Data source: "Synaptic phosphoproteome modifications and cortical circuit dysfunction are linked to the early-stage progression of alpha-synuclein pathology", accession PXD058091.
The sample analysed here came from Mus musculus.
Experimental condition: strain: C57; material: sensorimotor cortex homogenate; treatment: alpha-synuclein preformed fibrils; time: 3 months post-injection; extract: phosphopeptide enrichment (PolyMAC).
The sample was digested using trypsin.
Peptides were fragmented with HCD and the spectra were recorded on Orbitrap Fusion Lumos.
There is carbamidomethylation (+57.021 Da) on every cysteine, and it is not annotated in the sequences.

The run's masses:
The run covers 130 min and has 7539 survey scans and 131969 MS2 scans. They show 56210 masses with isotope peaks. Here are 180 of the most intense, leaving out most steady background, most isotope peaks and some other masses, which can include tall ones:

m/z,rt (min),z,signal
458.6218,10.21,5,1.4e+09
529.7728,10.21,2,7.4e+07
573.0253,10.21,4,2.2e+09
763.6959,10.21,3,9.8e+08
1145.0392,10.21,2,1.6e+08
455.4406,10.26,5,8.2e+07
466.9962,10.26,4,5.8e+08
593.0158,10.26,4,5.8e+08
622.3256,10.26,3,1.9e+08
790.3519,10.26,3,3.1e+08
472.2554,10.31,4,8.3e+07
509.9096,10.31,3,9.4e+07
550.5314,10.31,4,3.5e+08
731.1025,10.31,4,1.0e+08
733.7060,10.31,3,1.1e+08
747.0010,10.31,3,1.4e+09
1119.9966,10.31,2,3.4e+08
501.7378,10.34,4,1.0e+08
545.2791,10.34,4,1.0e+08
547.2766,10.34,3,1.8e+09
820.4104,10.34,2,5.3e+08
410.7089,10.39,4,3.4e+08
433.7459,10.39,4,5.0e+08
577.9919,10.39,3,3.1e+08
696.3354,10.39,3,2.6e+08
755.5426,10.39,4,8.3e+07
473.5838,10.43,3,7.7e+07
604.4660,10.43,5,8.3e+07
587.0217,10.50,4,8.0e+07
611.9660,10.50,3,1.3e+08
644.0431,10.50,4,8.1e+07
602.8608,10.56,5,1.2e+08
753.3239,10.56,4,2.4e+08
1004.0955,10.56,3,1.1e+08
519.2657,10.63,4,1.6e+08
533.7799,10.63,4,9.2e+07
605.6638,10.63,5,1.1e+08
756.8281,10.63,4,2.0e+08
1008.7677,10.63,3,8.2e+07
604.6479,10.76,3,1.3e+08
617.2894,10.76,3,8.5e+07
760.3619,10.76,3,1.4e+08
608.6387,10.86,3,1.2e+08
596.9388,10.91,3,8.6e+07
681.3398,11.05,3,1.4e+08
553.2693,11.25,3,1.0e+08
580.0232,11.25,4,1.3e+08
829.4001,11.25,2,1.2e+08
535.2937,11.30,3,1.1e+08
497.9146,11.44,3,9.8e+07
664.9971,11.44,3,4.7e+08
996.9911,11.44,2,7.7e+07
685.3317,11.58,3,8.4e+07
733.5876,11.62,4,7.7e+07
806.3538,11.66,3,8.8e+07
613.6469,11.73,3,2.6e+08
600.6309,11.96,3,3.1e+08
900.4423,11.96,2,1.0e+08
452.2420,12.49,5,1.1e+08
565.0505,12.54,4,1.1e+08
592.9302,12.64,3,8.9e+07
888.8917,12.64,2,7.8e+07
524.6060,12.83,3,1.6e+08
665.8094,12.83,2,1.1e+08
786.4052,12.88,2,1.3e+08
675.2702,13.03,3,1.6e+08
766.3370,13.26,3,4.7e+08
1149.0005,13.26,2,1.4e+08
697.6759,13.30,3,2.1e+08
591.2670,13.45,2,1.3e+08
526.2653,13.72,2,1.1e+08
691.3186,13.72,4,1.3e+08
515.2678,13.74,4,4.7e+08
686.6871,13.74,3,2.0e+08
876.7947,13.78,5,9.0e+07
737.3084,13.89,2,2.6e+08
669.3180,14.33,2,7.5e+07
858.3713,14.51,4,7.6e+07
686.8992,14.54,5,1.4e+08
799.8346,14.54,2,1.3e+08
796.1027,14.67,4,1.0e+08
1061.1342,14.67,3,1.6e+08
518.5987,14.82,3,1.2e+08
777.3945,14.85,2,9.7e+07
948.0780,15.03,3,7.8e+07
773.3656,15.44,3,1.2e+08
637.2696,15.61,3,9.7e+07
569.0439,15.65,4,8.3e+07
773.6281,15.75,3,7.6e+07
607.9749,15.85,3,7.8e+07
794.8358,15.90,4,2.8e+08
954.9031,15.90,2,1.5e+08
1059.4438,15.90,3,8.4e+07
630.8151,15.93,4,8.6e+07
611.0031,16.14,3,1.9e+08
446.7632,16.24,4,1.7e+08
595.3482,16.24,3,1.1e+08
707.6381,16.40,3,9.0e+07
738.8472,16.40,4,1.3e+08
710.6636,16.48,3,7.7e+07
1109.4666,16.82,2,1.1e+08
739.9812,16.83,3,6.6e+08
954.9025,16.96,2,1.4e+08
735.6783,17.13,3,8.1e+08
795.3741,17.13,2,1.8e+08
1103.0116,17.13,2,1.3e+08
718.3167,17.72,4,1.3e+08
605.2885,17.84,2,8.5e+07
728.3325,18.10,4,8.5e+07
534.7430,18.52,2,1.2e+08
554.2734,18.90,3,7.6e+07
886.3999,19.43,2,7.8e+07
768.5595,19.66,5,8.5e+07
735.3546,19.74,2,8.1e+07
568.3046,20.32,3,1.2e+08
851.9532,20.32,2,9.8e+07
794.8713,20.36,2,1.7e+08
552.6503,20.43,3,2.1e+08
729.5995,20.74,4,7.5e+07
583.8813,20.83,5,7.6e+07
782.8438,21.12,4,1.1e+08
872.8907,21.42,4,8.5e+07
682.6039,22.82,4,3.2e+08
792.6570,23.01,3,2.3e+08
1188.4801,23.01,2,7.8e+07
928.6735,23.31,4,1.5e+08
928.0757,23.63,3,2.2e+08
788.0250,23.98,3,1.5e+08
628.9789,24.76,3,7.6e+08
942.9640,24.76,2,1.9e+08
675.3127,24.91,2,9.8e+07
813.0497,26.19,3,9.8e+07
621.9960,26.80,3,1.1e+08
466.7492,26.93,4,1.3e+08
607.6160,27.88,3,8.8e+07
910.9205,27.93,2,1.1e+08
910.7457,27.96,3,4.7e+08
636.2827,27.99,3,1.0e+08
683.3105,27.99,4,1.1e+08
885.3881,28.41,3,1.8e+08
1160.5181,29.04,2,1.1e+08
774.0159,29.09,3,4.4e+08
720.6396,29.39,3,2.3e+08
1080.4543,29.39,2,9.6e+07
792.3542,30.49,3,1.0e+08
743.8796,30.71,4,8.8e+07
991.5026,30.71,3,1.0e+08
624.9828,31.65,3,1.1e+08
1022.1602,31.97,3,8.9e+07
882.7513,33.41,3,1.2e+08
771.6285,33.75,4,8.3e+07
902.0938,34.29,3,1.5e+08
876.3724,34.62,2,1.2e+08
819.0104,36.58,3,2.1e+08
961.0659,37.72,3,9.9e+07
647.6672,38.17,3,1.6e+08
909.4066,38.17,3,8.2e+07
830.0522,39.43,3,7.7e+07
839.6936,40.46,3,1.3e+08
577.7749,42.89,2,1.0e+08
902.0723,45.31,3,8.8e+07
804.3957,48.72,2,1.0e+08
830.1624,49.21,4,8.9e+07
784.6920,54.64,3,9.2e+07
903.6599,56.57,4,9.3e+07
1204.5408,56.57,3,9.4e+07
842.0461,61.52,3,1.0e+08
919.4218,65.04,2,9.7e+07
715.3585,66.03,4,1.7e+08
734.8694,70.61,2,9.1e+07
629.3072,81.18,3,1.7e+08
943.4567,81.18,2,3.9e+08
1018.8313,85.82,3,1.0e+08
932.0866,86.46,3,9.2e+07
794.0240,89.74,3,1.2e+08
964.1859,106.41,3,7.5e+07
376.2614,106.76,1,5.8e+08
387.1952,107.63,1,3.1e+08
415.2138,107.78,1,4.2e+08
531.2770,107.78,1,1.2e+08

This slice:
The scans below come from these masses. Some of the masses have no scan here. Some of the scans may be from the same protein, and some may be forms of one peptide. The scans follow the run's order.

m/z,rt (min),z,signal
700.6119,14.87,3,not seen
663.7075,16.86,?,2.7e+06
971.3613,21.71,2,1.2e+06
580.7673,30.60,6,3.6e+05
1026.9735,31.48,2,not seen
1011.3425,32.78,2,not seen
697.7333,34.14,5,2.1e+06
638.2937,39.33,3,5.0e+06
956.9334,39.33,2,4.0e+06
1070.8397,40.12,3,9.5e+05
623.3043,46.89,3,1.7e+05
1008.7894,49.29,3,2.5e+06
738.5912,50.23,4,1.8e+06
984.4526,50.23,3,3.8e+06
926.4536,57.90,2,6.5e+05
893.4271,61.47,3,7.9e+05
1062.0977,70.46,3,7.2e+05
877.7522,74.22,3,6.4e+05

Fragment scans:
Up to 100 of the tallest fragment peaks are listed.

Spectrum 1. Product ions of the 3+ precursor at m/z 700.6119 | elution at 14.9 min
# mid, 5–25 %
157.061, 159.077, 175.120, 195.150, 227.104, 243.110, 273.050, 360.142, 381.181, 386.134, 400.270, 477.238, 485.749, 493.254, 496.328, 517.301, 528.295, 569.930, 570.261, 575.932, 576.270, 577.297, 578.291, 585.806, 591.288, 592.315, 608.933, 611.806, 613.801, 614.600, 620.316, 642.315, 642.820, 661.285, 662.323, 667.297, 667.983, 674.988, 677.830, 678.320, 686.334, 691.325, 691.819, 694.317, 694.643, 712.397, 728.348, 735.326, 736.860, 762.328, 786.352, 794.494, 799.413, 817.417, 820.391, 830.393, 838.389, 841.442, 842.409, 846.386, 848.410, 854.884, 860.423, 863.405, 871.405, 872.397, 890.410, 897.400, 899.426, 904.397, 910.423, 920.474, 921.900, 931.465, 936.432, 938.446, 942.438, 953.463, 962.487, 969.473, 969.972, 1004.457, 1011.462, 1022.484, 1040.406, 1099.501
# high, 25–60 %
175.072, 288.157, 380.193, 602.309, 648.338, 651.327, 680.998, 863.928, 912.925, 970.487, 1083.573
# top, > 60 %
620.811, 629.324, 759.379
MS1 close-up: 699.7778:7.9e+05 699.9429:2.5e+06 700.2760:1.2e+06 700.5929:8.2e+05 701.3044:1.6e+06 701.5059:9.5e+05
Best candidate: SASS(ph)DTSEELNSQDS(ph)PKR at M+2
Posterior probability: 0.15
Not ruled out: SAS(ph)SDTSEELNSQDS(ph)PKR at M+2, 0.15; SASS(ph)DTSEELNS(ph)QDSPKR at M+2, 0.10; SAS(ph)SDTSEELNS(ph)QDSPKR at M+2, 0.10; none of these, 0.50
These differ only in where the modification sits.
Matched peaks (best match):
m/z 159.077: b(2)
m/z 175.120: y(1)
m/z 400.270: y(3)
m/z 578.291: y(10)-H3PO4++
m/z 642.820: y(11)-H3PO4++
m/z 667.297: p-H3PO4+++
m/z 686.334: y(12)-H3PO4++
m/z 691.819: y(11)++
m/z 735.326: y(12)++
m/z 736.860: y(13)-H3PO4++
m/z 799.413: y(7)-H3PO4
m/z 897.400: y(7)

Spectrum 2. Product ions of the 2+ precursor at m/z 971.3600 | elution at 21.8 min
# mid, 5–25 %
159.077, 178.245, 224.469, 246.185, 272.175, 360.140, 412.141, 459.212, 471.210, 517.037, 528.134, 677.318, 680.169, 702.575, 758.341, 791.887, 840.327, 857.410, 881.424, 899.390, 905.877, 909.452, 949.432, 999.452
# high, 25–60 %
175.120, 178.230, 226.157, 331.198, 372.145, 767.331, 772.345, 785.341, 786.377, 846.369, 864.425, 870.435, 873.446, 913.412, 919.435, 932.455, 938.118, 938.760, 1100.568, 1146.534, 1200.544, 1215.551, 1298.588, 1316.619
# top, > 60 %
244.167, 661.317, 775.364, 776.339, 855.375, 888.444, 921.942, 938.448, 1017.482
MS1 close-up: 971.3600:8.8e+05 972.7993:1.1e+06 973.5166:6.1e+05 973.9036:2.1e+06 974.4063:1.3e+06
Best candidate: SAS(ph)SDTS(ph)EELNSQDSPK
Posterior probability: 0.60
Not ruled out: SASS(ph)DTS(ph)EELNSQDSPK, 0.30; none of these, 0.10
These differ only in where the modification sits.
Matched peaks (best match):
m/z 159.077: b(2)
m/z 226.157: y(2)-H2O
m/z 244.167: y(2)
m/z 331.198: y(3)
m/z 528.134: b(5)
m/z 661.317: y(6)
m/z 758.341: y(7)-NH3
m/z 775.364: y(7)
m/z 870.435: y(8)-H2O
m/z 888.444: y(8)
m/z 1017.482: y(9)
m/z 1146.534: y(10)
m/z 1215.551: y(11)-H3PO4
m/z 1316.619: y(12)-H3PO4

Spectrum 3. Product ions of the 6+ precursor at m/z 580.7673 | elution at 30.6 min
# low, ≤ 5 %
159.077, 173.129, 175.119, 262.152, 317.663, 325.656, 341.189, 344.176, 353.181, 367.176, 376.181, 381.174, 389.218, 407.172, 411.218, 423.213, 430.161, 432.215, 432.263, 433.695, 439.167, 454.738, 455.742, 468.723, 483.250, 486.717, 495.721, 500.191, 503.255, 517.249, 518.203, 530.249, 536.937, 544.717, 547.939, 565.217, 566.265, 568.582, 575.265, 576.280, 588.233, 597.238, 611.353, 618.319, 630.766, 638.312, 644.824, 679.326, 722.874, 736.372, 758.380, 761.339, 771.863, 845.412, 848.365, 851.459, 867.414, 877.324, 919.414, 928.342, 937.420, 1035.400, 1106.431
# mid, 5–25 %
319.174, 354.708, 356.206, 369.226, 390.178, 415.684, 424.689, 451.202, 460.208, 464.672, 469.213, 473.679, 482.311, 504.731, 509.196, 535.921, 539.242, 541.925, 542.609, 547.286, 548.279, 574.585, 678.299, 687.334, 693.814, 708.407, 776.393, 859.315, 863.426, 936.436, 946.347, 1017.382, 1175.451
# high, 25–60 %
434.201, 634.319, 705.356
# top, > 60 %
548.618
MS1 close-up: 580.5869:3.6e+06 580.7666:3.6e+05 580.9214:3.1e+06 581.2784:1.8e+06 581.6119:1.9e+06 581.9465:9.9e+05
Best candidate: VFM(ox)N(deam)CAGFLKIDTASLGDSTDSY(ph)IEVLDGSR at M+1
Posterior probability: 0.40
Not ruled out: VFM(ox)NCAGFLKIDTASLGDSTDSY(ph)IEVLDGSR at M+2, 0.15; VFM(ox)NCAGFLKIDTASLGDSTDS(ph)YIEVLDGSR at M+2, 0.05; none of these, 0.40
Matched peaks (best match):
m/z 175.119: y(1)
m/z 262.152: y(2)
m/z 319.174: y(3)
m/z 434.201: y(4)
m/z 547.286: y(5)
m/z 566.265: y(9)++
m/z 758.380: y(7)-NH3
m/z 761.339: y(13)++

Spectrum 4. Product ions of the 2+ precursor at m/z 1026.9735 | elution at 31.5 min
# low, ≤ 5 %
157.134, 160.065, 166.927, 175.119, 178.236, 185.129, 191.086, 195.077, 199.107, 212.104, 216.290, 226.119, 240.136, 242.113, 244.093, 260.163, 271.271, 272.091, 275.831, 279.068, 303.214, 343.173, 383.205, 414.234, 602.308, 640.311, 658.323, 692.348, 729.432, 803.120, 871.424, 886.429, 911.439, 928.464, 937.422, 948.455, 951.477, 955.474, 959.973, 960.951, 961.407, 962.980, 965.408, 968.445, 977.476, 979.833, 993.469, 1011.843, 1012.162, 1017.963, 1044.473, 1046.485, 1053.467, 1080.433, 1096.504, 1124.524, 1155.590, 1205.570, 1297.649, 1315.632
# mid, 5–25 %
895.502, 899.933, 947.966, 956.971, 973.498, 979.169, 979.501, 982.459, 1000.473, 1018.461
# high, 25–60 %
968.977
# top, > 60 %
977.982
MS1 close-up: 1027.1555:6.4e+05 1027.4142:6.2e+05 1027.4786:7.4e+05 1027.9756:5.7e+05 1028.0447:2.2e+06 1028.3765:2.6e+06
Best candidate: RGES(ph)LDNLDSQRPGSWR
Posterior probability: 0.95
Matched peaks:
m/z 175.119: y(1)
m/z 242.113: internal PGS
m/z 343.173: b(3)
m/z 602.308: y(5)
m/z 640.311: b(6)-H3PO4
m/z 658.323: y(11)++
m/z 871.424: y(15)-H3PO4++
m/z 899.933: y(16)-H3PO4++
m/z 955.474: y(8)-H2O
m/z 965.408: b(8)
m/z 973.498: y(8)
m/z 977.982: p-H3PO4++
m/z 982.459: b(9)-H3PO4
m/z 1017.963: p-H2O++
m/z 1018.461: p-NH3++
m/z 1080.433: b(9)
m/z 1297.649: y(11)-H2O
m/z 1315.632: y(11)

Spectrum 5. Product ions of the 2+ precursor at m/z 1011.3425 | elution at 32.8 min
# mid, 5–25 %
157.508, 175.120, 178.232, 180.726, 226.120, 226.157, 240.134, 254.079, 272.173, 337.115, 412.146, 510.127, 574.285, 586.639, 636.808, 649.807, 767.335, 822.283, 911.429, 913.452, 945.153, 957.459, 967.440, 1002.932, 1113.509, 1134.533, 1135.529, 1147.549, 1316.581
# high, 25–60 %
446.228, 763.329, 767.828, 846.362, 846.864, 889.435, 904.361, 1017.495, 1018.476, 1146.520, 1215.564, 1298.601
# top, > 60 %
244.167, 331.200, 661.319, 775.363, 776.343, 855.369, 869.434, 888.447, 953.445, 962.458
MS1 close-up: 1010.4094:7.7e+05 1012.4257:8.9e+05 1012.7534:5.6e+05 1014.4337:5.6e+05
Best candidate: SAS(ph)S(ph)DTS(ph)EELNSQDSPK
Posterior probability: 0.35
Not ruled out: S(ph)ASS(ph)DTS(ph)EELNSQDSPK, 0.25; S(ph)AS(ph)SDTS(ph)EELNSQDSPK, 0.15; SAS(ph)S(ph)DT(ph)SEELNSQDSPK, 0.05; none of these, 0.20
These differ only in where the modification sits.
Matched peaks (best match):
m/z 226.157: y(2)-H2O
m/z 244.167: y(2)
m/z 331.200: y(3)
m/z 446.228: y(4)
m/z 510.127: b(5)-H3PO4
m/z 574.285: y(5)
m/z 661.319: y(6)
m/z 775.363: y(7)
m/z 888.447: y(8)
m/z 1017.495: y(9)
m/z 1215.564: y(11)-H3PO4

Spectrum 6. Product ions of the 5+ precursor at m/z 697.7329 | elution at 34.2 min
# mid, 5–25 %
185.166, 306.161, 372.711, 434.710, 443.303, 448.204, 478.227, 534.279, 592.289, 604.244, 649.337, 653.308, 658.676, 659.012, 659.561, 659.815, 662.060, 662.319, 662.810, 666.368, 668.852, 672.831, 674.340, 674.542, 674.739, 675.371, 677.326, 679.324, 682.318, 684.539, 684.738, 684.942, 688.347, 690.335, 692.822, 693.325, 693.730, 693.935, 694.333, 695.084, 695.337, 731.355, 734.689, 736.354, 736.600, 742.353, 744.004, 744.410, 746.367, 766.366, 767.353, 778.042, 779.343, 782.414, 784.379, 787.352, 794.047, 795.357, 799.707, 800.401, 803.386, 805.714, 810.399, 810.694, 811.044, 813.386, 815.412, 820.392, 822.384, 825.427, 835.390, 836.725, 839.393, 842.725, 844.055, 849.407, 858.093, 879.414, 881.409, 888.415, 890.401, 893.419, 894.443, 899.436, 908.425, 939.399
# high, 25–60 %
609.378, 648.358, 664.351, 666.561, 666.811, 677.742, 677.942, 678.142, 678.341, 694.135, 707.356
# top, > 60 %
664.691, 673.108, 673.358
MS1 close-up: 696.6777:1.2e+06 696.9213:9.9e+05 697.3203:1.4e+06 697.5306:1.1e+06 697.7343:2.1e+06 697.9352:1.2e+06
Best candidate: RPFTNDHSLDEGM(ox)GLVHSNTATEHIPS(ph)PAKK at M+2
Posterior probability: 0.25
Not ruled out: RPFTNDHSLDEGM(ox)GLVHSN(deam)TATEHIPS(ph)PAKK at M+1, 0.05; none of these, 0.70
A deamidated peptide is hard to tell from a heavier isotope of the unmodified one.
Matched peaks (best match):
m/z 434.710: b(7)++
m/z 443.303: y(4)
m/z 478.227: b(8)++
m/z 592.289: b(10)++
m/z 609.378: y(6)-H3PO4
m/z 677.742: p-H3PO4^5
m/z 677.942: p-H3PO4^5 13C
m/z 678.142: p-H3PO4^5 13C2
m/z 678.341: p-H3PO4^5 13C3
m/z 684.539: p-CH4SO^5
m/z 684.738: p-CH4SO^5 13C
m/z 684.942: p-CH4SO^5 13C2
m/z 690.335: y(6)-NH3
m/z 693.730: p-H2O^5
m/z 693.935: p-NH3^5
m/z 694.135: p-NH3^5 13C
m/z 694.333: p-NH3^5 13C2
m/z 707.356: y(6)
m/z 731.355: b(6)
m/z 742.353: b(20)+++
m/z 787.352: b(14)++
m/z 799.707: b(22)+++
m/z 805.714: y(22)+++
m/z 835.390: b(15)-NH3++
m/z 842.725: b(23)+++
m/z 849.407: y(15)++
m/z 888.415: b(24)+++
m/z 893.419: b(16)++

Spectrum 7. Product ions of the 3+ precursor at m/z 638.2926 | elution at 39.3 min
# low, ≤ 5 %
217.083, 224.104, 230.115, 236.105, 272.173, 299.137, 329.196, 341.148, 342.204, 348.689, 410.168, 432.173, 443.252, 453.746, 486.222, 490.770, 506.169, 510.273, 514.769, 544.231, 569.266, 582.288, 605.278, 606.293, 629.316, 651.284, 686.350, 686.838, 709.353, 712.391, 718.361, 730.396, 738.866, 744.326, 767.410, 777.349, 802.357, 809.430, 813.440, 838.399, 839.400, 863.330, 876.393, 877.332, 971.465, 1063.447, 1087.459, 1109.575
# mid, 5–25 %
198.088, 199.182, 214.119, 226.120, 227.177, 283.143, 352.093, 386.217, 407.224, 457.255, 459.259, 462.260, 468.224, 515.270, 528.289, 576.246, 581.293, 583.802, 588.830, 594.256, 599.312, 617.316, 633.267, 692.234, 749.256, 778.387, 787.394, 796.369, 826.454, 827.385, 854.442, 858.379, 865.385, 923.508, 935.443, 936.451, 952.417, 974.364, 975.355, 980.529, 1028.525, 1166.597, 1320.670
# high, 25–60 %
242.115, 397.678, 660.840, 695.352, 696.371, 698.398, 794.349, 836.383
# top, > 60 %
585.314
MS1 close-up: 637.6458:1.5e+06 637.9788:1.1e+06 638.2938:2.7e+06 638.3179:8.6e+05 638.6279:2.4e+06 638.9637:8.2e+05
Best candidate: (ac)-AQPSS(ph)PGGEGPQLGAAGGPR
Posterior probability: 0.98
Matched peaks:
m/z 214.119: a(2)
m/z 224.104: b(2)-H2O
m/z 226.120: internal QP
m/z 242.115: b(2)
m/z 272.173: y(2)
m/z 283.143: internal GPQ
m/z 329.196: y(3)
m/z 341.148: internal PGGE
m/z 352.093: internal PSS(ph)
m/z 386.217: y(4)
m/z 453.746: y(10)-NH3++
m/z 457.255: y(5)
m/z 462.260: y(10)++
m/z 490.770: y(11)++
m/z 506.169: internal PSS(ph)PG
m/z 528.289: y(6)
m/z 583.802: y(13)++
m/z 585.314: y(7)
m/z 660.840: y(15)++
m/z 695.352: y(16)-H3PO4++
m/z 698.398: y(8)
m/z 738.866: y(17)-H3PO4++
m/z 787.394: y(18)-H3PO4++
m/z 809.430: y(9)-NH3
m/z 826.454: y(9)
m/z 827.385: y(18)-H2O++
m/z 836.383: y(18)++
m/z 923.508: y(10)
m/z 980.529: y(11)
m/z 1109.575: y(12)
m/z 1166.597: y(13)
m/z 1320.670: y(15)

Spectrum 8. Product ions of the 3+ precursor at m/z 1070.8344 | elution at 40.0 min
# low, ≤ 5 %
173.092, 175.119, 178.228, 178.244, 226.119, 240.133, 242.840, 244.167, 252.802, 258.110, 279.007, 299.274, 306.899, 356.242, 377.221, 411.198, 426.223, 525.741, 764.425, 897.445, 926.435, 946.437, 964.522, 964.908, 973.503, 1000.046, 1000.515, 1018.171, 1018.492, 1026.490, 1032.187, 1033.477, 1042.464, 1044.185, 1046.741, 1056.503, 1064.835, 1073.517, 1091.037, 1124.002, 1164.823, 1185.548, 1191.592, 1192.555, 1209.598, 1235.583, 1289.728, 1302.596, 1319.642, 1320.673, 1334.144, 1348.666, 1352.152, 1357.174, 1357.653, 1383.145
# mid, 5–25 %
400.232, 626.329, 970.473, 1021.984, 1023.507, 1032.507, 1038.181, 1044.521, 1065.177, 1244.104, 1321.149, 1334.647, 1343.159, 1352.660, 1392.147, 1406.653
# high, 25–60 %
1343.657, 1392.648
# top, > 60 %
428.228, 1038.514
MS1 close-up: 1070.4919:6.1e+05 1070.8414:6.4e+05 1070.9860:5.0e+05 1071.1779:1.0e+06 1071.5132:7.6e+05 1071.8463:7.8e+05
Best candidate: RVGDPPQTLPEEPMEVQGAERTS(ph)PEPQR
Posterior probability: 0.80
Not ruled out: RVGDPPQTLPEEPMEVQGAERT(ph)SPEPQR, 0.05
These differ only in where the modification sits.
Matched peaks (best match):
m/z 175.119: y(1)
m/z 226.119: internal PQ
m/z 258.110: internal GAE
m/z 400.232: y(3)
m/z 411.198: b(4)-NH3
m/z 426.223: b(8)++
m/z 428.228: b(4)
m/z 525.741: y(8)++
m/z 626.329: y(5)
m/z 897.445: y(16)-H3PO4++
m/z 946.437: y(16)++
m/z 964.522: b(9)
m/z 1026.490: y(18)-H3PO4++
m/z 1038.181: p-H3PO4+++
m/z 1038.514: p-H3PO4+++ 13C
m/z 1064.835: p-H2O+++
m/z 1065.177: p-NH3+++
m/z 1124.002: y(19)++
m/z 1209.598: b(22)++
m/z 1244.104: b(23)-H3PO4++
m/z 1343.159: y(24)-H3PO4++
m/z 1343.657: y(24)-H3PO4++ 13C
m/z 1357.174: b(25)-H3PO4++
m/z 1383.145: y(24)-H2O++
m/z 1392.147: y(24)++
m/z 1392.648: y(24)++ 13C

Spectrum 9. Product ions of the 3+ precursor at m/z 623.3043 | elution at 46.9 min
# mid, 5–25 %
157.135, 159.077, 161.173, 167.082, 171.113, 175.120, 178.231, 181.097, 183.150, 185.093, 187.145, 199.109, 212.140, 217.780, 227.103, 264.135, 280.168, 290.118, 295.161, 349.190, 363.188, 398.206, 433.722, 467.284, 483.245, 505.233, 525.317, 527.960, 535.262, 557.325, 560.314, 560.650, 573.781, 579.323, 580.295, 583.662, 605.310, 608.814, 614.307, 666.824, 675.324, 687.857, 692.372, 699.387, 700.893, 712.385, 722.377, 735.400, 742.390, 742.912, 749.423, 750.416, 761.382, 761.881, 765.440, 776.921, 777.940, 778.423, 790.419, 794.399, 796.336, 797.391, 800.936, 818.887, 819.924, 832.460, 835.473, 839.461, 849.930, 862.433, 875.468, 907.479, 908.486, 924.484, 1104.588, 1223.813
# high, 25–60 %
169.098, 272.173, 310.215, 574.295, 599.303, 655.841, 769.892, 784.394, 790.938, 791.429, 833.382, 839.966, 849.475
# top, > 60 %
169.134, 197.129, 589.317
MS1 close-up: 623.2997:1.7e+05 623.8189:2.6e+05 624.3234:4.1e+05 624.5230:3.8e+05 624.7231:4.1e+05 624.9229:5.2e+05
Best candidate: SAS(ph)VNKEPICLPGIM(ox)R
Posterior probability: 0.75
Not ruled out: S(ph)ASVNKEPICLPGIM(ox)R, 0.15
These differ only in where the modification sits.
Matched peaks (best match):
m/z 159.077: b(2)
m/z 175.120: y(1)
m/z 295.161: y(5)++
m/z 398.206: b(8)-H3PO4++
m/z 525.317: y(5)-CH4SO
m/z 589.317: y(5)
m/z 722.377: y(12)++
m/z 796.336: b(7)
m/z 862.433: y(7)
m/z 908.486: b(9)-H3PO4

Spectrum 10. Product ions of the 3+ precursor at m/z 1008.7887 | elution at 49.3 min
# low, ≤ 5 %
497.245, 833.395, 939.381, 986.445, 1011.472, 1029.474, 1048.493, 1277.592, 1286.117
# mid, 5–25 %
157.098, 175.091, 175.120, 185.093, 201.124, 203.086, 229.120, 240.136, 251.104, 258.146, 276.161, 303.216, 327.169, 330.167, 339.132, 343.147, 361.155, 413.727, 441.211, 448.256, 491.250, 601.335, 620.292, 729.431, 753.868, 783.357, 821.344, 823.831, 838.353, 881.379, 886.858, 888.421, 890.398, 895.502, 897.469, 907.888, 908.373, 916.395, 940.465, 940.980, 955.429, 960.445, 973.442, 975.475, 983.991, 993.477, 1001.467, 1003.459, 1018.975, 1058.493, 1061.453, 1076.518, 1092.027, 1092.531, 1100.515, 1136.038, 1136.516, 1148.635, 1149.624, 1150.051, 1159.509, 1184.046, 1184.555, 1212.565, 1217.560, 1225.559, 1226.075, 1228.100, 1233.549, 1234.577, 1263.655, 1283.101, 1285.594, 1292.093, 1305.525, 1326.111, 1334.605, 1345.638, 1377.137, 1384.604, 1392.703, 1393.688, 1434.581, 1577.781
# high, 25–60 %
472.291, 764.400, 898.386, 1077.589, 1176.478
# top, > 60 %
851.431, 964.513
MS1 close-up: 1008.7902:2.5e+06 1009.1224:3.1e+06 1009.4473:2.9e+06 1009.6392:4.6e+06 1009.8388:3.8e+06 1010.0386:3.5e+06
Best candidate: GVTSNTS(ph)DSESSSKGQEDAILSYEPVTR
Posterior probability: 0.80
Not ruled out: GVTSNT(ph)SDSESSSKGQEDAILSYEPVTR, 0.10; GVTSNTSDS(ph)ESSSKGQEDAILSYEPVTR, 0.05
These differ only in where the modification sits.
Matched peaks (best match):
m/z 157.098: b(2)
m/z 175.120: y(1)
m/z 240.136: b(3)-H2O
m/z 258.146: b(3)
m/z 327.169: b(4)-H2O
m/z 441.211: b(5)-H2O
m/z 472.291: y(4)
m/z 601.335: y(5)
m/z 764.400: y(6)
m/z 851.431: y(7)
m/z 940.465: y(17)++
m/z 964.513: y(8)
m/z 975.475: y(18)-NH3++
m/z 983.991: y(18)++
m/z 1077.589: y(9)
m/z 1092.027: y(20)++
m/z 1092.531: y(20)++ 13C
m/z 1148.635: y(10)
m/z 1184.046: y(22)-H3PO4++
m/z 1234.577: y(23)-H3PO4++
m/z 1263.655: y(11)
m/z 1326.111: b(26)-H3PO4++
m/z 1392.703: y(12)
m/z 1577.781: y(14)

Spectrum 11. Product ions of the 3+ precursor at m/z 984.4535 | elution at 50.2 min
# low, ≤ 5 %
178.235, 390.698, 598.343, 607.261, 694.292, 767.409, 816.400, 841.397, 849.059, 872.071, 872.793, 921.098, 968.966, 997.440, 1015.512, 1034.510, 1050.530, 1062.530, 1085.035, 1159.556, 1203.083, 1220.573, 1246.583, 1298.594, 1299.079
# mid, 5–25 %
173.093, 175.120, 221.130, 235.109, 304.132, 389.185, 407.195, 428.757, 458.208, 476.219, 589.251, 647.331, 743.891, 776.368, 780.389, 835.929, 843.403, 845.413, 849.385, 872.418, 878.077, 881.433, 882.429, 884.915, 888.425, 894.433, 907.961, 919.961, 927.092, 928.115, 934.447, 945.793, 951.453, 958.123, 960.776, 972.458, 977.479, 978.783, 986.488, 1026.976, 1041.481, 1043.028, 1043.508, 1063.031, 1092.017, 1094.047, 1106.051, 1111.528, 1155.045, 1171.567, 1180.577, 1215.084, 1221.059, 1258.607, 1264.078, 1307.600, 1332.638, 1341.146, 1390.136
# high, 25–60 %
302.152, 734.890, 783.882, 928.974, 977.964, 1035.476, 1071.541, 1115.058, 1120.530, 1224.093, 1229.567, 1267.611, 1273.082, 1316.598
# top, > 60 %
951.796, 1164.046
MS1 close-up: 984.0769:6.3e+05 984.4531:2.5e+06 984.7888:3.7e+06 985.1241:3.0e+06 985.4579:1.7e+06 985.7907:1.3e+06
Best candidate: ATFSSMSGLDSVSDSGEGRGS(ph)PLREVSR
Posterior probability: 0.95
Matched peaks:
m/z 173.093: b(2)
m/z 175.120: y(1)
m/z 235.109: internal FS
m/z 302.152: b(3)-H2O
m/z 389.185: b(4)-H2O
m/z 407.195: b(4)
m/z 428.757: y(7)++
m/z 476.219: b(5)-H2O
m/z 598.343: y(11)-H3PO4++
m/z 607.261: b(6)-H2O
m/z 647.331: y(11)++
m/z 694.292: b(7)-H2O
m/z 734.890: y(14)-H3PO4++
m/z 783.882: y(14)++
m/z 835.929: y(16)-H3PO4++
m/z 841.397: y(15)++
m/z 884.915: y(16)++
m/z 927.092: y(26)+++
m/z 928.974: y(18)-H3PO4++
m/z 934.447: y(17)++
m/z 951.796: p-H3PO4+++
m/z 960.776: y(27)+++
m/z 968.966: y(18)-H2O++
m/z 977.964: y(18)++
m/z 978.783: p-NH3+++
m/z 986.488: y(19)-H3PO4++
m/z 997.440: b(10)
m/z 1035.476: y(19)++
m/z 1043.028: y(20)-H3PO4++
m/z 1071.541: y(21)-H3PO4++
m/z 1092.017: y(20)++
m/z 1111.528: y(21)-H2O++
m/z 1115.058: y(22)-H3PO4++
m/z 1120.530: y(21)++
m/z 1155.045: y(22)-H2O++
m/z 1164.046: y(22)++
m/z 1180.577: y(23)-H3PO4++
m/z 1221.059: y(23)-NH3++
m/z 1224.093: y(24)-H3PO4++
m/z 1229.567: y(23)++
m/z 1264.078: y(24)-H2O++
m/z 1267.611: y(25)-H3PO4++
m/z 1273.082: y(24)++
m/z 1307.600: y(25)-H2O++
m/z 1316.598: y(25)++
m/z 1341.146: y(26)-H3PO4++
m/z 1390.136: y(26)++

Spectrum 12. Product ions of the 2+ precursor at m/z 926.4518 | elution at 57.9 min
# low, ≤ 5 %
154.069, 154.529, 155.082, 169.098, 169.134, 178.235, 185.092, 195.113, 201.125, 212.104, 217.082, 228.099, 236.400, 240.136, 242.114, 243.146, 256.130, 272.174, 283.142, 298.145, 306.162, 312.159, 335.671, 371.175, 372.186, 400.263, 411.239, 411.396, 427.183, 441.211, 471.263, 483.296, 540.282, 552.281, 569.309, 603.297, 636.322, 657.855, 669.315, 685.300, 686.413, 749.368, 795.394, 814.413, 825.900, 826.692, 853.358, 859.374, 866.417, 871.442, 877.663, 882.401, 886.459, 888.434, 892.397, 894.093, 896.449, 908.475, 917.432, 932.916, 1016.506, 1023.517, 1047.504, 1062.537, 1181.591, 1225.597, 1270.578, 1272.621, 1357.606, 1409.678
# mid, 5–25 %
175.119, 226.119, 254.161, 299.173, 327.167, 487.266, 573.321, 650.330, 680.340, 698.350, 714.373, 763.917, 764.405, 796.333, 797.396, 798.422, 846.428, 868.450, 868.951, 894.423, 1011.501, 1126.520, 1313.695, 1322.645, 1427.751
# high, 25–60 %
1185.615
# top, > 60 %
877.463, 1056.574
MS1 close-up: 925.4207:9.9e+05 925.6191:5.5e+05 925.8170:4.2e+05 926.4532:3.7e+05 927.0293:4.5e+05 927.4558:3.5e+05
Best candidate: SAS(ph)VNKEPICLPGIMR
Posterior probability: 0.70
Not ruled out: S(ph)ASVNKEPICLPGIMR, 0.30
These differ only in where the modification sits.
Matched peaks (best match):
m/z 155.082: internal PG
m/z 175.119: y(1)
m/z 228.099: b(3)-H3PO4
m/z 243.146: internal NK
m/z 306.162: y(2)
m/z 327.167: b(4)-H3PO4
m/z 371.175: internal PIC
m/z 372.186: internal NKE
m/z 441.211: b(5)-H3PO4
m/z 569.309: b(6)-H3PO4
m/z 573.321: y(5)
m/z 686.413: y(6)
m/z 698.350: b(7)-H3PO4
m/z 714.373: y(12)++
m/z 763.917: y(13)++
m/z 795.394: b(8)-H3PO4
m/z 796.333: b(7)
m/z 798.422: y(14)-H3PO4++
m/z 846.428: y(7)
m/z 877.463: p-H3PO4++
m/z 908.475: b(9)-H3PO4
m/z 917.432: p-H2O++
m/z 1056.574: y(9)
m/z 1181.591: b(11)-H3PO4
m/z 1185.615: y(10)
m/z 1313.695: y(11)
m/z 1427.751: y(12)

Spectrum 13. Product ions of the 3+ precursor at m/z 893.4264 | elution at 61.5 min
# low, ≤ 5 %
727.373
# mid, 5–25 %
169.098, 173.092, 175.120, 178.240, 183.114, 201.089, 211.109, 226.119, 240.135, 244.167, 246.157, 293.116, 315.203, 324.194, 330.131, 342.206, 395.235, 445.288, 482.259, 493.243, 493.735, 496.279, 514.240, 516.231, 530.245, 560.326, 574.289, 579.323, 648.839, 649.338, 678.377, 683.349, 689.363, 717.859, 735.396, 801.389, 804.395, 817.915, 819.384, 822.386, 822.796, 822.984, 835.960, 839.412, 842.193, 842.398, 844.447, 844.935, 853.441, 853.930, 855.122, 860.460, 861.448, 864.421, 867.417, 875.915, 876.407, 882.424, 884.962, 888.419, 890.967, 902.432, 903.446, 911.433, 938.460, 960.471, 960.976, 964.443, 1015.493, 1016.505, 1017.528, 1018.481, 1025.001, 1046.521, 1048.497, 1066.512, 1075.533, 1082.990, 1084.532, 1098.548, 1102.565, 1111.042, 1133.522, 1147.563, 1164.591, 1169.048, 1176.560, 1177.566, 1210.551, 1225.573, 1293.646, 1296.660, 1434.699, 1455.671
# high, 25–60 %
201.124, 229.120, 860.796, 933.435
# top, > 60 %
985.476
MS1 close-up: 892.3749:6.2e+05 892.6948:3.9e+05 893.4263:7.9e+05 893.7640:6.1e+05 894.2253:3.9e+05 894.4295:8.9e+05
Best candidate: EVIATEDVASLSS(ph)PTLPSSSLSHDR
Posterior probability: 0.95
Matched peaks:
m/z 175.120: y(1)
m/z 201.124: a(2)
m/z 211.109: b(2)-H2O
m/z 229.120: b(2)
m/z 324.194: b(3)-H2O
m/z 342.206: b(3)
m/z 395.235: b(4)-H2O
m/z 493.243: y(9)++
m/z 496.279: b(5)-H2O
m/z 514.240: y(4)
m/z 648.839: y(12)++
m/z 649.338: y(12)++ 13C
m/z 683.349: y(13)-H3PO4++
m/z 801.389: y(7)
m/z 839.412: b(8)-H2O
m/z 875.915: y(16)++
m/z 888.419: y(8)
m/z 902.432: y(17)-H2O++
m/z 911.433: y(17)++
m/z 960.976: y(18)++
m/z 985.476: y(9)
m/z 1015.493: b(10)
m/z 1018.481: y(19)++
m/z 1082.990: y(20)++
m/z 1084.532: y(21)-H3PO4++
m/z 1098.548: y(10)
m/z 1133.522: y(21)++
m/z 1169.048: y(22)++
m/z 1225.573: y(23)++
m/z 1296.660: y(12)

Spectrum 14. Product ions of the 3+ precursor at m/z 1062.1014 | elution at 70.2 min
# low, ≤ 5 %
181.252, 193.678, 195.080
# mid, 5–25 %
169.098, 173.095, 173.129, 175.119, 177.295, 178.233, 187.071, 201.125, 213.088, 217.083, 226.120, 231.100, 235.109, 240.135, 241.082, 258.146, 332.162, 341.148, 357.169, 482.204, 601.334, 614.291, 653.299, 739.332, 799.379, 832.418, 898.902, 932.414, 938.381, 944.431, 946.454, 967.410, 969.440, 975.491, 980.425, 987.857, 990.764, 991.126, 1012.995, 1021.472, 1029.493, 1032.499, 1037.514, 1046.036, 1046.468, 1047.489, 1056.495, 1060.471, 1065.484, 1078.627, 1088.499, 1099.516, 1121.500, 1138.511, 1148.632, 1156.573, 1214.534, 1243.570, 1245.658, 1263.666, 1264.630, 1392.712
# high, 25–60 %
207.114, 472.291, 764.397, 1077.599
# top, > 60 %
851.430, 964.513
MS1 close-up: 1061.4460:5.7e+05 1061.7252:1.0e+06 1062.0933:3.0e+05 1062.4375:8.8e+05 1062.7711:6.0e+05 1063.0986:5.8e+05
Best candidate: GVTSNTS(ph)DS(ph)ES(ph)SSKGQEDAILSYEPVTR
Posterior probability: 0.15
Not ruled out: GVTSNT(ph)S(ph)DSESSS(ph)KGQEDAILSYEPVTR, 0.10; GVTSNT(ph)S(ph)DSES(ph)SSKGQEDAILSYEPVTR, 0.10; GVTSNT(ph)S(ph)DSESS(ph)SKGQEDAILSYEPVTR, 0.10; none of these, 0.55
These differ only in where the modification sits.
Matched peaks (best match):
m/z 173.129: internal VT-CO
m/z 175.119: y(1)
m/z 187.071: internal DA
m/z 201.125: internal VT
m/z 240.135: b(3)-H2O
m/z 258.146: b(3)
m/z 472.291: y(4)
m/z 601.334: y(5)
m/z 764.397: y(6)
m/z 851.430: y(7)
m/z 964.513: y(8)
m/z 1077.599: y(9)
m/z 1088.499: y(19)++
m/z 1148.632: y(10)
m/z 1245.658: y(11)-H2O
m/z 1263.666: y(11)
m/z 1392.712: y(12)

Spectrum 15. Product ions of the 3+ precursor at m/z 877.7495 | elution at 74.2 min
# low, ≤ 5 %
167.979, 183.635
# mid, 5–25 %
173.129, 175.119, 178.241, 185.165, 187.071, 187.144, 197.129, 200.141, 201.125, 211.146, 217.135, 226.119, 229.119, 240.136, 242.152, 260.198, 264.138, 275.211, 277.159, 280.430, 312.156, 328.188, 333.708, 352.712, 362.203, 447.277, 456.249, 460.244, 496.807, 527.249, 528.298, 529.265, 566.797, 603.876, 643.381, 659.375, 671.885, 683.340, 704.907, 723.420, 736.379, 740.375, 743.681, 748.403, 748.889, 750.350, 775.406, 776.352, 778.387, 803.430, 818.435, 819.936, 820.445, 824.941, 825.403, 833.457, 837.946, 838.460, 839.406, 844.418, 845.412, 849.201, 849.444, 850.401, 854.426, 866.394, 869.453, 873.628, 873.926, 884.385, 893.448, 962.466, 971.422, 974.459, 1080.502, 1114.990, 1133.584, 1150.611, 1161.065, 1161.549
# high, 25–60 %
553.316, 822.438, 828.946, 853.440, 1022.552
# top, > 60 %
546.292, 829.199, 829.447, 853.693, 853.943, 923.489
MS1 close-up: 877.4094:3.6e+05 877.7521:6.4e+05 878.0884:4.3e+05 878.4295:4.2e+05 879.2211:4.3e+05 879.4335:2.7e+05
Best candidate: DLTQS(ph)PEMSPTTIQVTYLPSSQK
Posterior probability: 0.80
Not ruled out: DLTQSPEMS(ph)PTTIQVTYLPSSQK, 0.05; DLT(ph)QSPEMSPTTIQVTYLPSSQK, 0.05
These differ only in where the modification sits.
Matched peaks (best match):
m/z 201.125: a(2)
m/z 229.119: b(2)
m/z 312.156: b(3)-H2O
m/z 362.203: y(3)
m/z 527.249: b(5)-H3PO4
m/z 529.265: y(5)-NH3
m/z 546.292: y(5)
m/z 566.797: y(10)-H2O++
m/z 659.375: y(6)
m/z 822.438: y(7)
m/z 839.406: y(22)+++
m/z 884.385: b(8)-H3PO4
m/z 923.489: y(8)
m/z 971.422: b(9)-H3PO4
m/z 1022.552: y(9)
m/z 1133.584: y(10)-NH3
m/z 1150.611: y(10)

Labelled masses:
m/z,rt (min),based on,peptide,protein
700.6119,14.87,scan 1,SASS(ph)DTSEELNSQDS(ph)PKR at M+2 (only a guess),"Nherf1, if the peptide is right"
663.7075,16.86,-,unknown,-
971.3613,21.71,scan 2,SAS(ph)SDTS(ph)EELNSQDSPK (site uncertain),Nherf1
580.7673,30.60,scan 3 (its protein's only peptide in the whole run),VFM(ox)N(deam)CAGFLKIDTASLGDSTDSY(ph)IEVLDGSR at M+1 (only a guess),"Supt6h, if the peptide is right (rests on one peptide)"
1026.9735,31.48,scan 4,RGES(ph)LDNLDSQRPGSWR,Lmo7
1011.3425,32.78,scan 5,SAS(ph)S(ph)DTS(ph)EELNSQDSPK (site uncertain),Nherf1
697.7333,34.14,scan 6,RPFTNDHSLDEGM(ox)GLVHSNTATEHIPS(ph)PAKK at M+2 (only a guess),"Hmgcs1, if the peptide is right"
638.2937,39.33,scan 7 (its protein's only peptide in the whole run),(ac)-AQPSS(ph)PGGEGPQLGAAGGPR,Spire1 (rests on one peptide)
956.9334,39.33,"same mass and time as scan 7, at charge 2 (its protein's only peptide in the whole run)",(ac)-AQPSS(ph)PGGEGPQLGAAGGPR,Spire1 (rests on one peptide)
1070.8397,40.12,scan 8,RVGDPPQTLPEEPMEVQGAERTS(ph)PEPQR (site uncertain),Bag6
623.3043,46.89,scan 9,SAS(ph)VNKEPICLPGIM(ox)R (site uncertain),Lmo7
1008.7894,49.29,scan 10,GVTSNTS(ph)DSESSSKGQEDAILSYEPVTR (site uncertain),Dlg3
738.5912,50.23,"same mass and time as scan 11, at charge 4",ATFSSMSGLDSVSDSGEGRGS(ph)PLREVSR,Lmo7
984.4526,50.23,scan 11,ATFSSMSGLDSVSDSGEGRGS(ph)PLREVSR,Lmo7
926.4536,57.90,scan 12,SAS(ph)VNKEPICLPGIMR (site uncertain),Lmo7
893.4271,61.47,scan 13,EVIATEDVASLSS(ph)PTLPSSSLSHDR,Lmo7
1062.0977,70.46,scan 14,GVTSNTS(ph)DS(ph)ES(ph)SSKGQEDAILSYEPVTR (only a guess),"Dlg3, if the peptide is right"
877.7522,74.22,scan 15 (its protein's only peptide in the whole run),DLTQS(ph)PEMSPTTIQVTYLPSSQK (site uncertain),Protein C1orf43 homolog (Q8R092) (rests on one peptide)

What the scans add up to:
- Scans 4, 9, 11, 12 and 13: 4 peptides of LIM domain only 7 (Lmo7, A0AAQ4VMW3). These scans cover residues 970-994, 1000-1027 and 1528-1560 of its 1713 residues.